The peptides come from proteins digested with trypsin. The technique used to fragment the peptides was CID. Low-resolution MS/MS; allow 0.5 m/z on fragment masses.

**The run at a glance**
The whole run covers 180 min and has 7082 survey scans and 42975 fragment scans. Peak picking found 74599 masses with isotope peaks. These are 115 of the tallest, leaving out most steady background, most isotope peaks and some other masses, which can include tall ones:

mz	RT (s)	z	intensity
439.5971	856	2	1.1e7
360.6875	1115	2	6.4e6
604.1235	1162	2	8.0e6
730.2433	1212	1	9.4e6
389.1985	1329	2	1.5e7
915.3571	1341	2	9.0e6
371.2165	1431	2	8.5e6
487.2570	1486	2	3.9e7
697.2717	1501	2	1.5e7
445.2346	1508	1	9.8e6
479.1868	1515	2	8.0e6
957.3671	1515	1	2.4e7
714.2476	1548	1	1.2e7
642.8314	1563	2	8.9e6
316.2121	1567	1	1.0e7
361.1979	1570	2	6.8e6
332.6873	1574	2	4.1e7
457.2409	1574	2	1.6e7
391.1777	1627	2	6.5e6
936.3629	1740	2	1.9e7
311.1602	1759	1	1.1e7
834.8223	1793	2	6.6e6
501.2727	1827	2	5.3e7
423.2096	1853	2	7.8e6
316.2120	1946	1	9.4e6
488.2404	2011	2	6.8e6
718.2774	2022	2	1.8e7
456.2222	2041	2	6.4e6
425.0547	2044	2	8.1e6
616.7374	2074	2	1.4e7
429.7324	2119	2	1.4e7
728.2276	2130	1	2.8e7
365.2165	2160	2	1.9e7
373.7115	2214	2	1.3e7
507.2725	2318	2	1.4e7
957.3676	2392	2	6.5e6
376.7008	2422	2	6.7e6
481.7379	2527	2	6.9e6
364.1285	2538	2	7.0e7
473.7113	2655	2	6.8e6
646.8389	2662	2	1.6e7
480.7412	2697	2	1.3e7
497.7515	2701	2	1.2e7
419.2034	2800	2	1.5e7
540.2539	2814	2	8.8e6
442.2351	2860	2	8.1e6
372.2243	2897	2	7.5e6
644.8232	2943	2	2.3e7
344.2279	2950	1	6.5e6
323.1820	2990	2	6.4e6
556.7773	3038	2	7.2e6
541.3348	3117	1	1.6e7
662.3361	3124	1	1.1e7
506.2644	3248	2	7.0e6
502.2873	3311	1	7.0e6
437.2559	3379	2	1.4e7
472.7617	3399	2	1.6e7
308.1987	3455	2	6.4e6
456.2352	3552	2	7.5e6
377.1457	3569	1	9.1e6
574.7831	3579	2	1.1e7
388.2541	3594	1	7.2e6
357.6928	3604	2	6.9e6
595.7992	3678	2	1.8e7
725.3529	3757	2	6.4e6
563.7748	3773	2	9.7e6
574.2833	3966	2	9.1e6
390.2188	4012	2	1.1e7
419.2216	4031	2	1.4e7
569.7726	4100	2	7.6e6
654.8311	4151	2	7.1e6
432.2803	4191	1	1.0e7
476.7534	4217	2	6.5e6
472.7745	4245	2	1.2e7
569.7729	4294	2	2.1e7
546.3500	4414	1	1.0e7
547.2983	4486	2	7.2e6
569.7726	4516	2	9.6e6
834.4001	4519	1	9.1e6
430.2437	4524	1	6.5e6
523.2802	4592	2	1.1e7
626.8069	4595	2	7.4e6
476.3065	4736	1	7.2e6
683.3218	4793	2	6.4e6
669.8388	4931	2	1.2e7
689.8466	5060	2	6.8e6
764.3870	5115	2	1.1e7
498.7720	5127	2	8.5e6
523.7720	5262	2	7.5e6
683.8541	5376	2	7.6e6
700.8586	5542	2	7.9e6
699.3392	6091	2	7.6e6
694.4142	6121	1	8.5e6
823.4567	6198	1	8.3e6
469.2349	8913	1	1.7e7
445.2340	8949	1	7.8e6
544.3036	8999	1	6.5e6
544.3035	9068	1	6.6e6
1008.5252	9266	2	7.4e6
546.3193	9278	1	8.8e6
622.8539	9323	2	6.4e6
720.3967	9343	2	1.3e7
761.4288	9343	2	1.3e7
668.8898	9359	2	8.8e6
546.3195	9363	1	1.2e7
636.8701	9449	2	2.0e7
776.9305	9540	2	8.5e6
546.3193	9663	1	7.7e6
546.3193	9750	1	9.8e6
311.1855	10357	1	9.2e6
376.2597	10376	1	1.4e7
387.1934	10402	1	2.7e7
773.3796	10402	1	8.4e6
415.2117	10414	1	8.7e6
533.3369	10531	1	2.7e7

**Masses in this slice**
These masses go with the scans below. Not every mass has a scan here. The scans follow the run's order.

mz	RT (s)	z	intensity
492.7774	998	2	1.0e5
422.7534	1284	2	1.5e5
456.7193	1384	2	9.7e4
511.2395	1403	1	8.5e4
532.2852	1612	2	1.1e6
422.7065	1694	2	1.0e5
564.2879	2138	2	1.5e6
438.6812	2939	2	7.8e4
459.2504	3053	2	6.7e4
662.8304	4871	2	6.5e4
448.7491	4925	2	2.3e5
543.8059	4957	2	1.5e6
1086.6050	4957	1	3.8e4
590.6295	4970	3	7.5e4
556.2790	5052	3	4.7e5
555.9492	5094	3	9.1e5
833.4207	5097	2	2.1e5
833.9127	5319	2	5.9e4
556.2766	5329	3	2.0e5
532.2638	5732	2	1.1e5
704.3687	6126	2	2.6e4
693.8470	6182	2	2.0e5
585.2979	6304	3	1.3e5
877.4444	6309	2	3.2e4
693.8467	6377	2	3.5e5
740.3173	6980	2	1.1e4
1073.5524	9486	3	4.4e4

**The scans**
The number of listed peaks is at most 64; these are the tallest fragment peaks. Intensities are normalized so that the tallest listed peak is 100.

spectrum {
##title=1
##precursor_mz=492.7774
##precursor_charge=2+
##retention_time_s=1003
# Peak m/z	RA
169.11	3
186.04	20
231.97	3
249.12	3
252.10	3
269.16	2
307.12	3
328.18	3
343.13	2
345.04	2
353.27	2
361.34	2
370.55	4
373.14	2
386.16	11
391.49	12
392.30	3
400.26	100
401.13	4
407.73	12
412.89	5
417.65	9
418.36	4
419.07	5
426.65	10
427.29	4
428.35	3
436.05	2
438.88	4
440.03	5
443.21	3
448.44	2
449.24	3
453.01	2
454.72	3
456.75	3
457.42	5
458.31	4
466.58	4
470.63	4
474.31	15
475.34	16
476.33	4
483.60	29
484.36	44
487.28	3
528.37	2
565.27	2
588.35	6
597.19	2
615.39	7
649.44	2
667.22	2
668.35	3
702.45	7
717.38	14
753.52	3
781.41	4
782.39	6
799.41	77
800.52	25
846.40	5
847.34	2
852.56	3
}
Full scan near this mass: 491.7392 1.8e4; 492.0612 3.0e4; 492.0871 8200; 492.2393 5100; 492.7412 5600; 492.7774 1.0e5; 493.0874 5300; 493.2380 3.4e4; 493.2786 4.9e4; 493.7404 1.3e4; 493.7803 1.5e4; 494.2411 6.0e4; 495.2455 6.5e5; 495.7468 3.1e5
Top candidate: GKPSGTPKVN - high
Assignments: y4+ 457.42; y6+ +GT 615.39; y7+ +S 702.45; y8+ +P 799.41; y8++ 400.26; b2+ +GK 186.04; b5+ +PSG 427.29; b6+ +T 528.37; b8+ +PK 753.52; b9+ +V 852.56; y8-H2O+ 781.41; y8-H2O++ 391.49; b2-NH3+ 169.11; b4-NH3+ 353.27; p-H2O++ 483.60; y8+ isotope 800.52

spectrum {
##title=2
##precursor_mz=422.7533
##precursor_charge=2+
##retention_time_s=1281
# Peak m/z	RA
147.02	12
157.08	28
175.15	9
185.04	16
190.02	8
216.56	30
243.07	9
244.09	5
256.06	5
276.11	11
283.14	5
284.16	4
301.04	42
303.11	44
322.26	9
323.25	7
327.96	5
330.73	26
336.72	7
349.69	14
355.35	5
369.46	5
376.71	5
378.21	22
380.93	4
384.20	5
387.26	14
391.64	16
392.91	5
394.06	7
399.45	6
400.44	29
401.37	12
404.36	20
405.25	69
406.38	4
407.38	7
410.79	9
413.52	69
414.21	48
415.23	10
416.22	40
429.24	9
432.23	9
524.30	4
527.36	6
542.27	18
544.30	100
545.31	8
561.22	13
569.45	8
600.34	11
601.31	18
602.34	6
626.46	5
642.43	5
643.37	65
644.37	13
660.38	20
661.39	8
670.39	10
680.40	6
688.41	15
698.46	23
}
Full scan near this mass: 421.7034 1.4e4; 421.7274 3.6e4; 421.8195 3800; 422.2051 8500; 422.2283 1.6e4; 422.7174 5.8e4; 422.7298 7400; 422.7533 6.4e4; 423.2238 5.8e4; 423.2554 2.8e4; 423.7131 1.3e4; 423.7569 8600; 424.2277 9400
Top candidate: AIVERTR - high
Assignments: y1+ +R 175.15; y2+ +T 276.11; y3+ +R 432.23; y4+ +E 561.22; y5+ +V 660.38; y5++ 330.73; y6++ +I 387.26; b2+ +AI 185.04; b5+ +VER 569.45; b6+ +T 670.39; a3+ 256.06; a2+ or y1-H2O+ 157.08; p-H2O++ 413.52; y5+ isotope 661.39

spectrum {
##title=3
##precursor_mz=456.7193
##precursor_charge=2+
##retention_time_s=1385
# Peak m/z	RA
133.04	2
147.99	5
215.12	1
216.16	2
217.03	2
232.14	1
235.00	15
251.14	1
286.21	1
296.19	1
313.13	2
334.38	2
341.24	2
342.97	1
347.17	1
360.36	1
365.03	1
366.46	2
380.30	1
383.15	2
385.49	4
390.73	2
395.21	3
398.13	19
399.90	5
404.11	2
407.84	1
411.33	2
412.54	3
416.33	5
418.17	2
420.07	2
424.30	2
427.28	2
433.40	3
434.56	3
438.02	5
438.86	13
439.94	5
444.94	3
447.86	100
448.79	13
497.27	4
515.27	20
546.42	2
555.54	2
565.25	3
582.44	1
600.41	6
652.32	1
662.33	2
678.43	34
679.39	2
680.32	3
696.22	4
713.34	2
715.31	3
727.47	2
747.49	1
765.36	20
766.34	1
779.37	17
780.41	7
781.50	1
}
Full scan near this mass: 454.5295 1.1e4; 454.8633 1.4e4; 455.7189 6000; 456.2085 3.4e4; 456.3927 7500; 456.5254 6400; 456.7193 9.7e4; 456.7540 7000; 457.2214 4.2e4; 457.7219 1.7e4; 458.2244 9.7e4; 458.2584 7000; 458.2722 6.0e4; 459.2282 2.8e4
Top candidate: KASEVYSE - high
Assignments: y1+ +E 147.99; y2+ +S 235.00; y3+ +Y 398.13; b4+ 416.33; b5+ +V 515.27; b6+ +Y 678.43; b7+ +S 765.36; y2-H2O+ 217.03; p-H2O++ 447.86; b6+ isotope 679.39

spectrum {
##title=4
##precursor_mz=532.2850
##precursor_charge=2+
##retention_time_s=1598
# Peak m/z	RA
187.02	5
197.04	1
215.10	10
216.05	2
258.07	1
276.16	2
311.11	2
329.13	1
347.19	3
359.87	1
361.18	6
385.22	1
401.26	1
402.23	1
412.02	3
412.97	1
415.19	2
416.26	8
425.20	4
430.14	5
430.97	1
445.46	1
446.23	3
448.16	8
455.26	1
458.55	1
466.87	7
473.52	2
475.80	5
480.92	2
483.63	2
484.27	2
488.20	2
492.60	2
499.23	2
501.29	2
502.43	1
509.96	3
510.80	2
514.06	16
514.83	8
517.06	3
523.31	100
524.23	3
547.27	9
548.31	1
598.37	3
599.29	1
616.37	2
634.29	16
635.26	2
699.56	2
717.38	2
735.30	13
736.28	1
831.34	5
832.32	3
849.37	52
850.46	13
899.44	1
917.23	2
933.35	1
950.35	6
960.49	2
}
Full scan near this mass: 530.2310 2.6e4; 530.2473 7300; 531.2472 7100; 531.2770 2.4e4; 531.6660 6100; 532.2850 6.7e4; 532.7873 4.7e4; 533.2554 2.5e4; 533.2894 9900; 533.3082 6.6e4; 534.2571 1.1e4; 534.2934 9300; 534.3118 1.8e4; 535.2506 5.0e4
Top candidate: LTNTSVTAEK - high
Assignments: y3+ +AEK 347.19; y4+ +T 448.16; y5+ +V 547.27; y6+ +S 634.29; y7+ +T 735.30; y8+ +N 849.37; y8++ 425.20; y9+ +T 950.35; y9++ 475.80; b2+ +LT 215.10; b5+ +NTS 517.06; y8-H2O+ 831.34; y8-H2O++ 416.26; b4-H2O+ 412.02; b5-H2O+ 499.23; b6-H2O+ 598.37; a2+ 187.02; p-H2O++ 523.31; y5+ isotope 548.31; y6+ isotope 635.26; y7+ isotope 736.28; y8+ isotope 850.46

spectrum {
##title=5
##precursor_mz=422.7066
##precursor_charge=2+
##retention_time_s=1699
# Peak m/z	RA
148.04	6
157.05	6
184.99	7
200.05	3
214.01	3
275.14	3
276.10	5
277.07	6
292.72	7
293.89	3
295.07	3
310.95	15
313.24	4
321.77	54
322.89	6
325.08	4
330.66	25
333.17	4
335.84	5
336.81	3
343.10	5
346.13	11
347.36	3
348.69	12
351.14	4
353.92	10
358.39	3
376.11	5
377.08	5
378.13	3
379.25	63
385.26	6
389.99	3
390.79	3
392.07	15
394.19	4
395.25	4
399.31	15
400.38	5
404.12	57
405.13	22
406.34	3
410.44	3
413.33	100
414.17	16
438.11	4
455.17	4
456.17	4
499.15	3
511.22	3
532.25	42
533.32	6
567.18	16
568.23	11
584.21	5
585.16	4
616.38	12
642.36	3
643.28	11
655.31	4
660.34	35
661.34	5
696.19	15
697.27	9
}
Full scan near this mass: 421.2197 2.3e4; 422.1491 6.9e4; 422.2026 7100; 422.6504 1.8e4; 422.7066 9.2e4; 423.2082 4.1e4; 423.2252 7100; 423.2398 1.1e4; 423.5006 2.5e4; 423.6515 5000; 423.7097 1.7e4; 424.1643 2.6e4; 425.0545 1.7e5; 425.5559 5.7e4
Top candidate: SPQWRGGG - high
Assignments: y4+ 346.13; y5+ +W 532.25; y6+ +Q 660.34; y6++ 330.66; y7++ +P 379.25; b2+ +SP 184.99; b3+ +Q 313.24; b4+ +W 499.15; b5+ +R 655.31; y6-NH3+ 643.28; b3-H2O+ 295.07; a2+ 157.05; p-H2O++ 413.33; y5+ isotope 533.32; y6+ isotope 661.34

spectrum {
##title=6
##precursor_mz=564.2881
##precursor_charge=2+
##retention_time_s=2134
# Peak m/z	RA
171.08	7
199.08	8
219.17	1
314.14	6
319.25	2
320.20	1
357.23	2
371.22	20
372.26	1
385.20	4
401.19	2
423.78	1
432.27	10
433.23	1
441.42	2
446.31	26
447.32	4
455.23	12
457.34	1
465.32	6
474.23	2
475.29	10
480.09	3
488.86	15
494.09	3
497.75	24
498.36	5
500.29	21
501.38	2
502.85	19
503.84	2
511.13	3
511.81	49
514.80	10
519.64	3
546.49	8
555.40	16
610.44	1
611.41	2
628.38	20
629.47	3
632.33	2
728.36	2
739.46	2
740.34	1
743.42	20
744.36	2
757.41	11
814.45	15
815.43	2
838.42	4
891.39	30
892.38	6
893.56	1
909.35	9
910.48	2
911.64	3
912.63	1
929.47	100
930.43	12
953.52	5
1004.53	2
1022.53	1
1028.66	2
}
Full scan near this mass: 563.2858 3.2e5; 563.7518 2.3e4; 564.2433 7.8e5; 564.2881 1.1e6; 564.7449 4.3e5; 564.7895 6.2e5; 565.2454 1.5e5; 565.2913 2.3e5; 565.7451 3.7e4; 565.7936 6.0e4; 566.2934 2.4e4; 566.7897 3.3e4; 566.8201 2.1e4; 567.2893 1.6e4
Top candidate: VVDADQEPVR - high
Assignments: y3+ +PVR 371.22; y5+ +QE 628.38; y6+ +D 743.42; y7+ +A 814.45; y8+ +D 929.47; y8++ 465.32; y9++ +V 514.80; b2+ +VV 199.08; b3+ +D 314.14; b4+ +A 385.20; b7+ +DQE 757.41; b9+ +PV 953.52; b7-H2O+ 739.46; a2+ 171.08; y4+ or b5+ 500.29; p-H2O++ 555.40; y3+ isotope 372.26; y5+ isotope 629.47; y6+ isotope 744.36; y7+ isotope 815.43; y8+ isotope 930.43

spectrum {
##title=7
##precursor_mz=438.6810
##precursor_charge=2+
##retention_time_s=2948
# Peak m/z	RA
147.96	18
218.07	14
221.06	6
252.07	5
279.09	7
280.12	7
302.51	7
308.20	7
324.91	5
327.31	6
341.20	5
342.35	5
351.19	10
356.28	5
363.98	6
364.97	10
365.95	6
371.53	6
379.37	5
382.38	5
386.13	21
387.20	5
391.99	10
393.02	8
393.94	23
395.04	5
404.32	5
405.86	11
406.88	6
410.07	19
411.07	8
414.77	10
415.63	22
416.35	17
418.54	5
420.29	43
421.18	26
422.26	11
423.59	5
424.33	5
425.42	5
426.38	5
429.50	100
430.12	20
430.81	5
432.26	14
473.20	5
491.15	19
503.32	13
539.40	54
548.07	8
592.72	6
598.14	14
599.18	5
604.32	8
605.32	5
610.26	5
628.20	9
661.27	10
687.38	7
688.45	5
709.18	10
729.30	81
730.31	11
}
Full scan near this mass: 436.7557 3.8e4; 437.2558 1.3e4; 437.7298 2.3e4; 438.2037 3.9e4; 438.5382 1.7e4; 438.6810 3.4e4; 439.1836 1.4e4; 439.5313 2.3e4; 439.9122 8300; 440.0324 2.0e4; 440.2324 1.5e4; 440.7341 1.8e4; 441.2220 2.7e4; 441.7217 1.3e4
Top candidate: TFHPDME - high
Assignments: y1+ +E 147.96; y2+ +M 279.09; y3+ +D 393.94; y4+ +P 491.15; y5+ +H 628.20; b3+ +TFH 386.13; b5+ +PD 598.14; b6+ +M 729.30; y4-H2O+ 473.20; a2+ 221.06; p-H2O++ 429.50; b3+ isotope 387.20; y3+ isotope 395.04; b5+ isotope 599.18; b6+ isotope 730.31

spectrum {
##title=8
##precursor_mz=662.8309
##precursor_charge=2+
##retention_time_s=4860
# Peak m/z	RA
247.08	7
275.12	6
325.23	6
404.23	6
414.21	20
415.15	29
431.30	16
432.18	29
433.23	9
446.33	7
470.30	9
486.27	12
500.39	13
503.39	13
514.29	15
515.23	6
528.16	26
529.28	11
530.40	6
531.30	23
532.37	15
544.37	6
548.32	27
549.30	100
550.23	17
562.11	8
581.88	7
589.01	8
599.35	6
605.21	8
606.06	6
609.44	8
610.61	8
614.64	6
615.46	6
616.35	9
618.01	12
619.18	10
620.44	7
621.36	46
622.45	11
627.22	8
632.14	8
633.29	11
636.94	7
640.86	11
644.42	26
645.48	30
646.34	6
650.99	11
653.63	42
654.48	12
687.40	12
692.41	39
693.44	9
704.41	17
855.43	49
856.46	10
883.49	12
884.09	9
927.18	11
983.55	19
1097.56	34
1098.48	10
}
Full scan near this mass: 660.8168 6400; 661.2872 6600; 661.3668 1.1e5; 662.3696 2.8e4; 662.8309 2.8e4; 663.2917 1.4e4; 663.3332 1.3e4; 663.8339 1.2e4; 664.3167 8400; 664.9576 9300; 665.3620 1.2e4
Top candidate: NLNQYAPDYVK - high
Assignments: y5+ 621.36; y6+ +A 692.41; y7+ +Y 855.43; y8+ +Q 983.55; y9+ +N 1097.56; y9++ 549.30; b4+ 470.30; b5+ +Y 633.29; b6+ +A 704.41; b3-NH3+ 325.23; b5-H2O+ 615.46; b5-NH3+ 616.35; b6-NH3+ 687.40; p-H2O++ 653.63; y5+ isotope 622.45; y6+ isotope 693.44; y7+ isotope 856.46; y9+ isotope 1098.48

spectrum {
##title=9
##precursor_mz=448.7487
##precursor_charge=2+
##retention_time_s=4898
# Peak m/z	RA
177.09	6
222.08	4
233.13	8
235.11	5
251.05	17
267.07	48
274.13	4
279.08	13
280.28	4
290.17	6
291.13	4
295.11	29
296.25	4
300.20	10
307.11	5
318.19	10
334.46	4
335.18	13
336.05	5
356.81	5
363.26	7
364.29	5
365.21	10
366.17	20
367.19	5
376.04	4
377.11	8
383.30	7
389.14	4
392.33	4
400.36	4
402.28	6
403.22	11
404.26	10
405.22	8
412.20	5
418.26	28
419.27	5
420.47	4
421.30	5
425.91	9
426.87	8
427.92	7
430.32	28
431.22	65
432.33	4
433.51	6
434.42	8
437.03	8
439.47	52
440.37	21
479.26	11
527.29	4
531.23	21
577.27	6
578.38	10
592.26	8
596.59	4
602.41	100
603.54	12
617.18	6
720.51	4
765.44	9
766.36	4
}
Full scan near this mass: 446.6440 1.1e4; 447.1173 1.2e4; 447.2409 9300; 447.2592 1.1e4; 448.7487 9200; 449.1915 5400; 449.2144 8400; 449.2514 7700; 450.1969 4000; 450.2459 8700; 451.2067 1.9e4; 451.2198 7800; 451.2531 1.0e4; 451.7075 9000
Top candidate: MYAIIKTG - high
Assignments: y2+ +TG 177.09; y4+ +IK 418.26; y5+ +I 531.23; y6+ +A 602.41; y7+ +Y 765.44; b2+ +MY 295.11; b3+ +A 366.17; b4+ +I 479.26; b5+ +I 592.26; b6+ +K 720.51; a2+ 267.07; p-H2O++ 439.47; b3+ isotope 367.19; y4+ isotope 419.27; y6+ isotope 603.54; y7+ isotope 766.36

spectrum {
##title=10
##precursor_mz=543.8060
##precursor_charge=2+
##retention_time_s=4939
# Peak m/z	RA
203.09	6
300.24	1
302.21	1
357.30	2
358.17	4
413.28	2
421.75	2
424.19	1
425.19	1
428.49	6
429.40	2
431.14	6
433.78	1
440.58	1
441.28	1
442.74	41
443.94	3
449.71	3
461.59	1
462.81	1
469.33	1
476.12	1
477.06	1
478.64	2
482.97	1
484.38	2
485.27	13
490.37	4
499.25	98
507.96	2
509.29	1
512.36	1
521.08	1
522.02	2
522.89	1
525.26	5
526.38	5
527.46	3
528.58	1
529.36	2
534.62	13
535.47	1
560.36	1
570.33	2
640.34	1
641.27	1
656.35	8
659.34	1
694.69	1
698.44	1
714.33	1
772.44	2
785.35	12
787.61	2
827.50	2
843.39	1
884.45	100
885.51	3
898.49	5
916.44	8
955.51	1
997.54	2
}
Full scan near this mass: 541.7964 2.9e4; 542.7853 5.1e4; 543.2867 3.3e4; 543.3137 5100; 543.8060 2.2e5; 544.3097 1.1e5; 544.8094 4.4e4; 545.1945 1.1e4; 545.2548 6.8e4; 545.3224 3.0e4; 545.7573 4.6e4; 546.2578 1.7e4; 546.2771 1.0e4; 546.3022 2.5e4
Top candidate: AVEKVEEVLA - high
Assignments: y2+ +LA 203.09; y4+ +EV 431.14; y8+ 916.44; b6+ 656.35; b7+ +E 785.35; b8+ +V 884.45; b8++ 442.74; y8-H2O+ 898.49; y8-H2O++ 449.71; b9++ or y9-H2O++ 499.25; p-H2O++ 534.62; b8+ isotope 885.51

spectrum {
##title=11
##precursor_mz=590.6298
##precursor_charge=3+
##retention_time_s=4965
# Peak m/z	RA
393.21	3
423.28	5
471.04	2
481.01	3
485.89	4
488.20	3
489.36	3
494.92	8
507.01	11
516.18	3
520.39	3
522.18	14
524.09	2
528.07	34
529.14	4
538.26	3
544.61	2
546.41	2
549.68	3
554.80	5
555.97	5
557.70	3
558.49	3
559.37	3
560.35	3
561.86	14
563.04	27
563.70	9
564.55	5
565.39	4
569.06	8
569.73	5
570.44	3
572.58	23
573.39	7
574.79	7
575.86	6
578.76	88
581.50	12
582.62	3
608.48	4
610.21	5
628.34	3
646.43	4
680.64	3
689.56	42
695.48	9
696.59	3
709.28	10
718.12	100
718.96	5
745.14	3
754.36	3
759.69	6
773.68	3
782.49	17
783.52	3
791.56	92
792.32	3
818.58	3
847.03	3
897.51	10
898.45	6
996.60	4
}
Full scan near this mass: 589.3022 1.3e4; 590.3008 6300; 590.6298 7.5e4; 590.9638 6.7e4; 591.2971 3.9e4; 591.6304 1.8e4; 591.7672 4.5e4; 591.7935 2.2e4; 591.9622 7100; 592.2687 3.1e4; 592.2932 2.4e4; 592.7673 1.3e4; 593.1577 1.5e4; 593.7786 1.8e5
Top candidate: STM[Oxidation]GPGVKVDSSTFNVK - high
Assignments: y5+ 608.48; y6+ +S 695.48; y7+ +S 782.49; y8+ +D 897.51; y9+ +V 996.60; y10++ +K 563.04; y13++ +PGV 689.56; y14++ +G 718.12; y15++ +M[Oxidation] 791.56; y15+++ 528.07; y16+++ +T 561.86; b4+ 393.21; b7+ +PGV 646.43; b10++ +KVD 494.92; y6+ isotope 696.59; y7+ isotope 783.52; y8+ isotope 898.45

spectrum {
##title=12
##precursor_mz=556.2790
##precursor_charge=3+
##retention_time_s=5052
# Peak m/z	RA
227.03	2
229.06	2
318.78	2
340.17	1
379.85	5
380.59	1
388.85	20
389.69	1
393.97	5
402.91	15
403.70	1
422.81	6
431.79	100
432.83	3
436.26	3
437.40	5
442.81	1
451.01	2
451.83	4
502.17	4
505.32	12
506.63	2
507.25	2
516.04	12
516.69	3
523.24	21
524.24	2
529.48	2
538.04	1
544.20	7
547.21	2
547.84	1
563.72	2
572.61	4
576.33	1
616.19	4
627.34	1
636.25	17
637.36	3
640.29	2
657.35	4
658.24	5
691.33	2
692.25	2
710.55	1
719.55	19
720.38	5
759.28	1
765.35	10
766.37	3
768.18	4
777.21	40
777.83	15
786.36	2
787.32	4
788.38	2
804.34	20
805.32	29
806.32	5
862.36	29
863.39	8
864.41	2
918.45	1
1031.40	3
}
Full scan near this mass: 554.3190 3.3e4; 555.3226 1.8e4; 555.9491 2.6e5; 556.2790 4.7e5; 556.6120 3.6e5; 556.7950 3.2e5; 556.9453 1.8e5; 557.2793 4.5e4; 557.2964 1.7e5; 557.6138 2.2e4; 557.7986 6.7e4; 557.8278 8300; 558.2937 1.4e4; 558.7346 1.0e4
Top candidate: LDGKN[Deamidated]EFPEISTTSK - high
Assignments: y4+ 436.26; y5+ +S 523.24; y6+ +I 636.25; y7+ +E 765.35; y8+ +P 862.36; y8++ 431.79; y9++ +F 505.32; y12++ +KN[Deamidated]E 691.33; y14++ +DG 777.21; b6+ 658.24; b7+ +F 805.32; b7++ 402.91; b8++ +P 451.83; b9+ +E 1031.40; b9++ 516.04; b11++ +IS 616.19; y8-H2O++ 422.81; b7-H2O+ 787.32; b9-H2O++ 507.25; y5+ isotope 524.24; y6+ isotope 637.36; y7+ isotope 766.37; b7-H2O+ isotope 788.38; b7+ isotope 806.32; y8+ isotope 863.39

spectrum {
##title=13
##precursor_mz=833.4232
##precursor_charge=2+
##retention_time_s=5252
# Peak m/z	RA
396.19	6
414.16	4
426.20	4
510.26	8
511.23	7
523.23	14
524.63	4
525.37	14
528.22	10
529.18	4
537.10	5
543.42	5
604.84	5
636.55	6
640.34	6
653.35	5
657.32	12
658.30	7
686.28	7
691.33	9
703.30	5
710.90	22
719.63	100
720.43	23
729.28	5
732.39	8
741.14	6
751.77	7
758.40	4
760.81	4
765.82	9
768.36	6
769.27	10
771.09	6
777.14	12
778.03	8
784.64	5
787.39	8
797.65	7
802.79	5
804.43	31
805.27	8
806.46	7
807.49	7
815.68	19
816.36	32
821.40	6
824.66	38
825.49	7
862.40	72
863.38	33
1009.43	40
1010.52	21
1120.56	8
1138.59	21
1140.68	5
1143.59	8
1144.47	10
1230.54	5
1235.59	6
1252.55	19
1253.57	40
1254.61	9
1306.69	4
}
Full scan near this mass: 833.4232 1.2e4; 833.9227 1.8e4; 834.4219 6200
Compared with scan 12, this peptide measures about 0.98 Da lighter. The peaks in common include that scan's y5+, y8+, y12++ and y14++.
Top candidate: LDGKNEFPEISTTSK - high
Assignments: y5+ 523.23; y8+ +PEI 862.40; y9+ +F 1009.43; y10+ +E 1138.59; y11+ +N 1252.55; y12++ +K 691.33; y13++ +G 719.63; y14++ +D 777.14; b4+ 414.16; b5+ +N 528.22; b6+ +E 657.32; b7+ +F 804.43; b10+ +PEI 1143.59; b11+ +S 1230.54; y10-H2O+ 1120.56; y11-NH3+ 1235.59; b4-H2O+ 396.19; b5-H2O+ 510.26; b6-NH3+ 640.34; b7-NH3+ 787.39; p-H2O++ 824.66; b5+ isotope 529.18; b7+ isotope 805.27; y8+ isotope 863.38; y9+ isotope 1010.52

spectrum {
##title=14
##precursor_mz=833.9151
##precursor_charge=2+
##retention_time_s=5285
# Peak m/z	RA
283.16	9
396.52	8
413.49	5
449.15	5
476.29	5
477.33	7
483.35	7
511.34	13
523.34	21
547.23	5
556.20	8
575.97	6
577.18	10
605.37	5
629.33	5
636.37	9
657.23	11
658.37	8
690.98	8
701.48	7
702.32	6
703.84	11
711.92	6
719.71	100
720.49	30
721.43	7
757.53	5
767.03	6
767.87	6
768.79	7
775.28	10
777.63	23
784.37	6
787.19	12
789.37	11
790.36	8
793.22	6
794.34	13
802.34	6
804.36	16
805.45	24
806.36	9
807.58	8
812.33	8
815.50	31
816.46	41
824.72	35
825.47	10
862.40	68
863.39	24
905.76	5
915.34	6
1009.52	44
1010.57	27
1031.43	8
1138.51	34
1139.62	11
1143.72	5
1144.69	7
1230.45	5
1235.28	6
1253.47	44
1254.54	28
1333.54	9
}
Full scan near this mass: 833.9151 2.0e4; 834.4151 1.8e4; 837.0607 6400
Same neutral mass as scan 12, at another charge, but 4 min later. Recurring here: scan 12's b7+, b9+, y5+, y6+, y8+ and y14++.
Top candidate: LDGKN[Deamidated]EFPEISTTSK - high
Assignments: y5+ 523.34; y6+ +I 636.37; y8+ +PE 862.40; y9+ +F 1009.52; y10+ +E 1138.51; y11+ +N[Deamidated] 1253.47; y13++ +GK 719.71; y14++ +D 777.63; b7+ 805.45; b9+ +PE 1031.43; b10+ +I 1144.69; b5-H2O+ 511.34; b7-H2O+ 787.19; p-H2O++ 824.72; b7+ isotope 806.36; y8+ isotope 863.39; y9+ isotope 1010.57; y10+ isotope 1139.62; y11+ isotope 1254.54

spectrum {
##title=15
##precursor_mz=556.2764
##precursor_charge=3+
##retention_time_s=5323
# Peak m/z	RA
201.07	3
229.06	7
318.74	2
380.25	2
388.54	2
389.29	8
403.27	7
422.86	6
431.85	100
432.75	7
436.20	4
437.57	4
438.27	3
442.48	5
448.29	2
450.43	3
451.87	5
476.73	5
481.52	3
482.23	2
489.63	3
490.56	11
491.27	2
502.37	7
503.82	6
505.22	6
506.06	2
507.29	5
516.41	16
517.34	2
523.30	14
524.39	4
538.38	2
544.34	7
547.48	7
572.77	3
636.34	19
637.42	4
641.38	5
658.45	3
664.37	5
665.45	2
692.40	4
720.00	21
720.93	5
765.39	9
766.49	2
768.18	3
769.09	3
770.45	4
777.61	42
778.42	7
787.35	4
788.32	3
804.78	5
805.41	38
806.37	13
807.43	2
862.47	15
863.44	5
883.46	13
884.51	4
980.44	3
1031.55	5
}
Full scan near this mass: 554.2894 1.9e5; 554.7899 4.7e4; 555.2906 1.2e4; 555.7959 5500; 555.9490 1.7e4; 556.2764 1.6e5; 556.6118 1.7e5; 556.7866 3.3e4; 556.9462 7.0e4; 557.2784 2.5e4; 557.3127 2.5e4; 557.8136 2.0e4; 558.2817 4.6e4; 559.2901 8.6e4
Same precursor as scan 12, but 5 min later. Recurring here: scan 12's b9++, y4+, y5+, y6+, y7+, y8+, y8++ and y14++.
Top candidate: LDGKN[Deamidated]EFPEISTTSK - fairly high
Assignments: y4+ 436.20; y5+ +S 523.30; y6+ +I 636.34; y7+ +E 765.39; y8+ +P 862.47; y8++ 431.85; y13++ 720.00; y14++ +D 777.61; b2+ +LD 229.06; b7+ 805.41; b7++ 403.27; b8++ +P 451.87; b9+ +E 1031.55; b9++ 516.41; b10++ +I 572.77; b7-H2O+ 787.35; y5+ isotope 524.39; y6+ isotope 637.42; y7+ isotope 766.49; b7+ isotope 806.37; y8+ isotope 863.44

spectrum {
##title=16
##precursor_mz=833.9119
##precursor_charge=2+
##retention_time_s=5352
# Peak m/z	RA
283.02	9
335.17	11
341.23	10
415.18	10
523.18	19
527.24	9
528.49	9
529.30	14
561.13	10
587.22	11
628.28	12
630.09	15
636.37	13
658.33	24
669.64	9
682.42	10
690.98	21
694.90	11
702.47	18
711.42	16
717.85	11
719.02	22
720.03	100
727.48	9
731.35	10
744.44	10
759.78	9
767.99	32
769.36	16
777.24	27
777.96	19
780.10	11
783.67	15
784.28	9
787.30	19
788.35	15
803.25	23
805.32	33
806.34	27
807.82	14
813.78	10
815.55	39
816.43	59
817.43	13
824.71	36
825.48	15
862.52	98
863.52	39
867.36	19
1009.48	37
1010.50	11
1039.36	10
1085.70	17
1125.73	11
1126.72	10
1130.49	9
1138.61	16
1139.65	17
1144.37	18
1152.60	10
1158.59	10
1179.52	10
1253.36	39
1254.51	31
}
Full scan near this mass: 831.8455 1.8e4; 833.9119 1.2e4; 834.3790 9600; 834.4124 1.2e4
Same neutral mass as scan 15, at another charge and at about the same time. The peaks in common include scan 15's b7+, y5+, y6+, y8+ and y13++.
Top candidate: LDGKN[Deamidated]EFPEISTTSK - fairly high
Assignments: y3+ +TSK 335.17; y5+ +ST 523.18; y6+ +I 636.37; y8+ +PE 862.52; y9+ +F 1009.48; y10+ +E 1138.61; y11+ +N[Deamidated] 1253.36; y13++ +GK 720.03; b5+ 529.30; b6+ +E 658.33; b7+ +F 805.32; b10+ +PEI 1144.37; b7-H2O+ 787.30; p-H2O++ 824.71; y8+ isotope 863.52; y9+ isotope 1010.50; y11+ isotope 1254.51

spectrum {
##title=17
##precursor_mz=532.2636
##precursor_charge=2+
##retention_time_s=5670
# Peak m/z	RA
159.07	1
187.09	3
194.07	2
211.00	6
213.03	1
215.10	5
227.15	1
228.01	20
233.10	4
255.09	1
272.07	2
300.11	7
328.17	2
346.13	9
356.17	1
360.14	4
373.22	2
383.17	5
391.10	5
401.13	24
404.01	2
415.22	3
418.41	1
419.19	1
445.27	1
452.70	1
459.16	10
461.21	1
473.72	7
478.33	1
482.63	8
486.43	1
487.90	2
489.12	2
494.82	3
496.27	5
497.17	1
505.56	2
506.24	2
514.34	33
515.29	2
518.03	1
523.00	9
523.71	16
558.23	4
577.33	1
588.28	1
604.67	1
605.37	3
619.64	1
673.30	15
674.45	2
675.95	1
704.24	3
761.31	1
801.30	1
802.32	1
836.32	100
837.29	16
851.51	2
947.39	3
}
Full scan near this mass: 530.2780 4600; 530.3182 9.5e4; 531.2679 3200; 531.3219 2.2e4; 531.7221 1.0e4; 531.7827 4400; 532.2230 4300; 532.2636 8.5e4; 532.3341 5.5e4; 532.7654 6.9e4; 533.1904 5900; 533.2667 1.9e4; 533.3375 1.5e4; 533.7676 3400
Top candidate: VQYDVVFHG - high
Assignments: y3+ +FHG 360.14; y4+ +V 459.16; y5+ +V 558.23; y6+ +D 673.30; y7+ +Y 836.32; y8++ +Q 482.63; b2+ +VQ 228.01; b3+ +Y 391.10; b5+ +DV 605.37; b6+ +V 704.24; b7+ +F 851.51; y6-H2O++ 328.17; y8-NH3+ 947.39; b2-NH3+ 211.00; b3-H2O+ 373.22; b4-NH3+ 489.12; p-H2O++ 523.00; y6+ isotope 674.45; y7+ isotope 837.29

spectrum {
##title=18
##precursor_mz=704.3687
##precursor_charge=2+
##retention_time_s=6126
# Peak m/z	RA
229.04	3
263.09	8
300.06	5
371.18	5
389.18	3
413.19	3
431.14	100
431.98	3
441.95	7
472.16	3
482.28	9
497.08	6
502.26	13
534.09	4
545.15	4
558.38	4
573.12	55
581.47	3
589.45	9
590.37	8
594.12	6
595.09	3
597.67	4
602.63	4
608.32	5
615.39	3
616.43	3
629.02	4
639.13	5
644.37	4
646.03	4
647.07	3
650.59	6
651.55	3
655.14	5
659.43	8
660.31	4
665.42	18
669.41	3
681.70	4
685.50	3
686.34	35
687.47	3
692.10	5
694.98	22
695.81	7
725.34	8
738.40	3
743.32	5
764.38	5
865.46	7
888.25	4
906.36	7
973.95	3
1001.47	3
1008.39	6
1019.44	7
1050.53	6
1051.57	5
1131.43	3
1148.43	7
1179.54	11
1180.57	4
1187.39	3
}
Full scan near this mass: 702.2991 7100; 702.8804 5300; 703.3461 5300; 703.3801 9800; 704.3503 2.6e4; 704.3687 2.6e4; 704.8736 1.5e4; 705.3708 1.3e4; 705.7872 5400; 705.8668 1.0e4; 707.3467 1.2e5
Top candidate: VEEGQTVYIEKL - high
Assignments: y3+ +EKL 389.18; y4+ +I 502.26; y5+ +Y 665.42; y6+ +V 764.38; y7+ +T 865.46; y9+ +GQ 1050.53; y10+ +E 1179.54; b2+ +VE 229.04; b6+ 644.37; b7+ +V 743.32; b8+ +Y 906.36; b9+ +I 1019.44; b10+ +E 1148.43; y3-H2O+ 371.18; b7-H2O+ 725.34; b9-H2O+ 1001.47; b10-NH3+ 1131.43; p-H2O++ 694.98; y9+ isotope 1051.57; y10+ isotope 1180.57

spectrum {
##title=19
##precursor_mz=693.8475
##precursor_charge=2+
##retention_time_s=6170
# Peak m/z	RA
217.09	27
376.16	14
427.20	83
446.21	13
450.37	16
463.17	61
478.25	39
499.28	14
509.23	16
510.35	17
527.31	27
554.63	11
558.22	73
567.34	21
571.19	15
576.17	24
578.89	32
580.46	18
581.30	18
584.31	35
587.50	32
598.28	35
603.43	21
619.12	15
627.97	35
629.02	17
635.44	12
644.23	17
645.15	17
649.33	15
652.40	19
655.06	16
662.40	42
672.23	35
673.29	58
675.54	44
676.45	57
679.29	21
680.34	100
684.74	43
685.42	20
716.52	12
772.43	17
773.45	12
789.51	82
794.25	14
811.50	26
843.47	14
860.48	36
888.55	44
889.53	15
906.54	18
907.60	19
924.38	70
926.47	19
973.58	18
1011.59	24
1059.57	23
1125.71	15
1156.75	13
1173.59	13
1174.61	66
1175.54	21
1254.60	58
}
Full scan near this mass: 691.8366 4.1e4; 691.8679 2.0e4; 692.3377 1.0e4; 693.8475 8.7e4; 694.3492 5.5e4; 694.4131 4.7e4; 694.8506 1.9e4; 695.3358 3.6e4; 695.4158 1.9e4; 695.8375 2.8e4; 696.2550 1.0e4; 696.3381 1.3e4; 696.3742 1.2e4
Top candidate: AIDNLAVNLSNEN - high
Assignments: y3+ +NEN 376.16; y4+ +S 463.17; y5+ +L 576.17; y7+ +VN 789.51; y8+ +A 860.48; y9+ +L 973.58; b5+ 527.31; b6+ +A 598.28; b8+ +VN 811.50; b9+ +L 924.38; b10+ +S 1011.59; b11+ +N 1125.71; b12+ +E 1254.60; y4-NH3+ 446.21; y7-NH3+ 772.43; y8-NH3+ 843.47; b5-H2O+ 509.23; b5-NH3+ 510.35; b6-H2O+ 580.46; b7-H2O+ 679.29; b9-H2O+ 906.54; b9-NH3+ 907.60; a5+ 499.28; p-H2O++ 684.74

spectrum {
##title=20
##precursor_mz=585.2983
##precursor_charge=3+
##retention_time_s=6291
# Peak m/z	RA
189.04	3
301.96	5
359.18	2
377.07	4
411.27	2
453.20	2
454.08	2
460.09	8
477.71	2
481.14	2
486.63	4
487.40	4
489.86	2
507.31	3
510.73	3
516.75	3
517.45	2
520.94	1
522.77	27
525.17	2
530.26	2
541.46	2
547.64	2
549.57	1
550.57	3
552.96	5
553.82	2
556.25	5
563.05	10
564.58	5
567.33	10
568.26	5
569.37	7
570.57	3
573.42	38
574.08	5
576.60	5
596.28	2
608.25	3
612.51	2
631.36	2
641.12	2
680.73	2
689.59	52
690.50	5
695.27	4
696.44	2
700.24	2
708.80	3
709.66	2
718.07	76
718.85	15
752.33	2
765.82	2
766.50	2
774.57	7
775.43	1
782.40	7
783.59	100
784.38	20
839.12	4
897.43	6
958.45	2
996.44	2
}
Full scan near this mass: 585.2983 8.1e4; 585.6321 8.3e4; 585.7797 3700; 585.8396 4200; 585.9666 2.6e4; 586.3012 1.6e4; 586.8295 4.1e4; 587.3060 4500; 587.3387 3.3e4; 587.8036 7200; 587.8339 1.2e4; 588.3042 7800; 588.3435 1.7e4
Compared with scan 11, the neutral mass is about 15.99 Da lighter. The peaks in common include that scan's y5+, y6+, y7+, y8+, y10++, y13++ and y14++. Shifted by that mass, divided by the ion's charge: scan 11's b4+ to 377.07, y15++ to 783.59, y15+++ to 522.77.
Top candidate: STMGPGVKVDSSTFNVK - high
Assignments: y4+ 507.31; y5+ +T 608.25; y6+ +S 695.27; y7+ +S 782.40; y8+ +D 897.43; y10++ +KV 563.05; y12++ +GV 641.12; y13++ +P 689.59; y14++ +G 718.07; y15++ +M 783.59; y15+++ 522.77; b2+ +ST 189.04; b4+ +MG 377.07; b12++ 573.42; y6+ isotope 696.44

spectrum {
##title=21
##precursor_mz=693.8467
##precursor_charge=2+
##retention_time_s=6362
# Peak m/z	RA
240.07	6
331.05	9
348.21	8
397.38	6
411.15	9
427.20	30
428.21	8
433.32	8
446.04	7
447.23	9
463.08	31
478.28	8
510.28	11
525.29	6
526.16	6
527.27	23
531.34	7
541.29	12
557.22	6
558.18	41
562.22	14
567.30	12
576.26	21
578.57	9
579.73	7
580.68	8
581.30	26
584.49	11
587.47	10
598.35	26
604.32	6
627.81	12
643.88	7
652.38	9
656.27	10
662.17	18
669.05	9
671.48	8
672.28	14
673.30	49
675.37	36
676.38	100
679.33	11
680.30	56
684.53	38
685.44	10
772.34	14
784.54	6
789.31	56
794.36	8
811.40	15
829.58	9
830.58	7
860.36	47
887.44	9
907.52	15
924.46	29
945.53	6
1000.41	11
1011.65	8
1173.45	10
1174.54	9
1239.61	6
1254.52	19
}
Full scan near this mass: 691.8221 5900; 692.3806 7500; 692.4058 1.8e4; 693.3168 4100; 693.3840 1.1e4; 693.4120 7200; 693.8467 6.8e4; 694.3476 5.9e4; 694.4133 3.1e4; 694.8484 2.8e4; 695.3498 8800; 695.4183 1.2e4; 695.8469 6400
Same precursor as scan 19, but 3 min later. Shared peaks include that scan's b8+, b9+, b10+, b12+, y4+, y5+, y7+ and y8+.
Top candidate: AIDNLAVNLSNEN - high
Assignments: y4+ 463.08; y5+ +L 576.26; y7+ +VN 789.31; y8+ +A 860.36; b5+ 527.27; b6+ +A 598.35; b8+ +VN 811.40; b9+ +L 924.46; b10+ +S 1011.65; b12+ +NE 1254.52; y4-NH3+ 446.04; y5-H2O+ 558.18; y6-H2O+ 672.28; y7-NH3+ 772.34; b5-NH3+ 510.28; b6-NH3+ 581.30; b7-H2O+ 679.33; b7-NH3+ 680.30; b8-NH3+ 794.36; b9-NH3+ 907.52; p-H2O++ 684.53

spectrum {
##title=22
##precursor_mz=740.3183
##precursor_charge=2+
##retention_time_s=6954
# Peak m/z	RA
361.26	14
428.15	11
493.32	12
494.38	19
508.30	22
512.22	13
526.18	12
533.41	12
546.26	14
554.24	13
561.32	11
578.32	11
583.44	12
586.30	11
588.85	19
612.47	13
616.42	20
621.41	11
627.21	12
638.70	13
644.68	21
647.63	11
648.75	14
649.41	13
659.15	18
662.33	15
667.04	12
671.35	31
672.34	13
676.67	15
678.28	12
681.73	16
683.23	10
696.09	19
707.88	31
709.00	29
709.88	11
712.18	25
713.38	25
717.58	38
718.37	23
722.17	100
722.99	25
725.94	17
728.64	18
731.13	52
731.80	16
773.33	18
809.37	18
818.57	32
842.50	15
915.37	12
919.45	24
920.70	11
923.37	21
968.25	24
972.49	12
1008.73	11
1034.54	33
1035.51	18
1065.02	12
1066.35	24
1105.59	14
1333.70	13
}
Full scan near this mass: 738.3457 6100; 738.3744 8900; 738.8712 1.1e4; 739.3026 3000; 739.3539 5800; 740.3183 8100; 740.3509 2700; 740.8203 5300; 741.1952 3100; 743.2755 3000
Top candidate: GSDDADTFYFDVK - high
Assignments: y3+ +DVK 361.26; y4+ +F 508.30; y5+ +Y 671.35; y6+ +F 818.57; y7+ +T 919.45; y8+ +D 1034.54; y9+ +A 1105.59; b6+ 561.32; b7+ +T 662.33; b8+ +F 809.37; b9+ +Y 972.49; b12+ +FDV 1333.70; b5-H2O+ 428.15; p-H2O++ 731.13; y5+ isotope 672.34; y8+ isotope 1035.51

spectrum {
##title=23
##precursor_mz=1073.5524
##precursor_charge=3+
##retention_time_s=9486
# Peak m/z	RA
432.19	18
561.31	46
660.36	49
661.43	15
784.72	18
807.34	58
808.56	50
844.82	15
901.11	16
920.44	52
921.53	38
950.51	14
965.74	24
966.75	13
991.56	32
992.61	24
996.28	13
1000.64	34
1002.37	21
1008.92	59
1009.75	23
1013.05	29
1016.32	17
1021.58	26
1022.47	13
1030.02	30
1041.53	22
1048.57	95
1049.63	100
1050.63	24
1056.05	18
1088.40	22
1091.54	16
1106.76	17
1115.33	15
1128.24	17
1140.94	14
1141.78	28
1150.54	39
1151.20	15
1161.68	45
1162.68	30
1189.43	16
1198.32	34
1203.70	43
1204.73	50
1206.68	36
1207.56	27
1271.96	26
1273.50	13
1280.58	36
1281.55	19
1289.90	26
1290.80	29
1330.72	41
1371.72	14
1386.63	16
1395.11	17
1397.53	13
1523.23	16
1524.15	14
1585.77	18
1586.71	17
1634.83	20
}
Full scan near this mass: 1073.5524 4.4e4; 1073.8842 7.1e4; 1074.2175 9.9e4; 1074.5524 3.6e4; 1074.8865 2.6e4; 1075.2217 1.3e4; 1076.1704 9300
Top candidate: LTLGGKEQNFDPATITNEQLGALFVEEQR - high
Assignments: y3+ +EQR 432.19; y4+ +E 561.31; y5+ +V 660.36; y6+ +F 807.34; y7+ +L 920.44; y8+ +A 991.56; y9+ +G 1048.57; y10+ +L 1161.68; y18++ 1008.92; y27+++ 1002.37; b11+ 1203.70; b13+ +PA 1371.72; b15+ +TI 1585.77; b17++ +TN 901.11; b18++ +E 965.74; b22++ 1150.54; b23++ +L 1206.68; b24++ +F 1280.58; b28++ 1523.23; y5+ isotope 661.43; y7+ isotope 921.53; y8+ isotope 992.61; y10+ isotope 1162.68; b15+ isotope 1586.71

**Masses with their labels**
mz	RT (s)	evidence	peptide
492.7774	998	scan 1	GKPSGTPKVN
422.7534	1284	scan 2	AIVERTR
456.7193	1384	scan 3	KASEVYSE
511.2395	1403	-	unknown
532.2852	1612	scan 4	LTNTSVTAEK
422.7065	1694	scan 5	SPQWRGGG
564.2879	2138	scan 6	VVDADQEPVR
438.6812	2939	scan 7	TFHPDME
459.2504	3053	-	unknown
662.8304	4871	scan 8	NLNQYAPDYVK
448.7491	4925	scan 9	MYAIIKTG
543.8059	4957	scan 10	AVEKVEEVLA
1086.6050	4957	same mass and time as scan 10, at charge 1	AVEKVEEVLA
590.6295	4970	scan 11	STM[Oxidation]GPGVKVDSSTFNVK
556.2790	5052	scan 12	LDGKN[Deamidated]EFPEISTTSK
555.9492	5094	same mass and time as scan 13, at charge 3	LDGKNEFPEISTTSK
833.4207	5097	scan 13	LDGKNEFPEISTTSK
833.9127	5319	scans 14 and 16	LDGKN[Deamidated]EFPEISTTSK
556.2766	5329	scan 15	LDGKN[Deamidated]EFPEISTTSK
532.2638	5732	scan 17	VQYDVVFHG
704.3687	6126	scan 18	VEEGQTVYIEKL
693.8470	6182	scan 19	AIDNLAVNLSNEN
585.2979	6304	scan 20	STMGPGVKVDSSTFNVK
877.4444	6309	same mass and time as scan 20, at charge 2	STMGPGVKVDSSTFNVK
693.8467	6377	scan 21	AIDNLAVNLSNEN
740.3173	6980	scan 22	GSDDADTFYFDVK
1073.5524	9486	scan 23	LTLGGKEQNFDPATITNEQLGALFVEEQR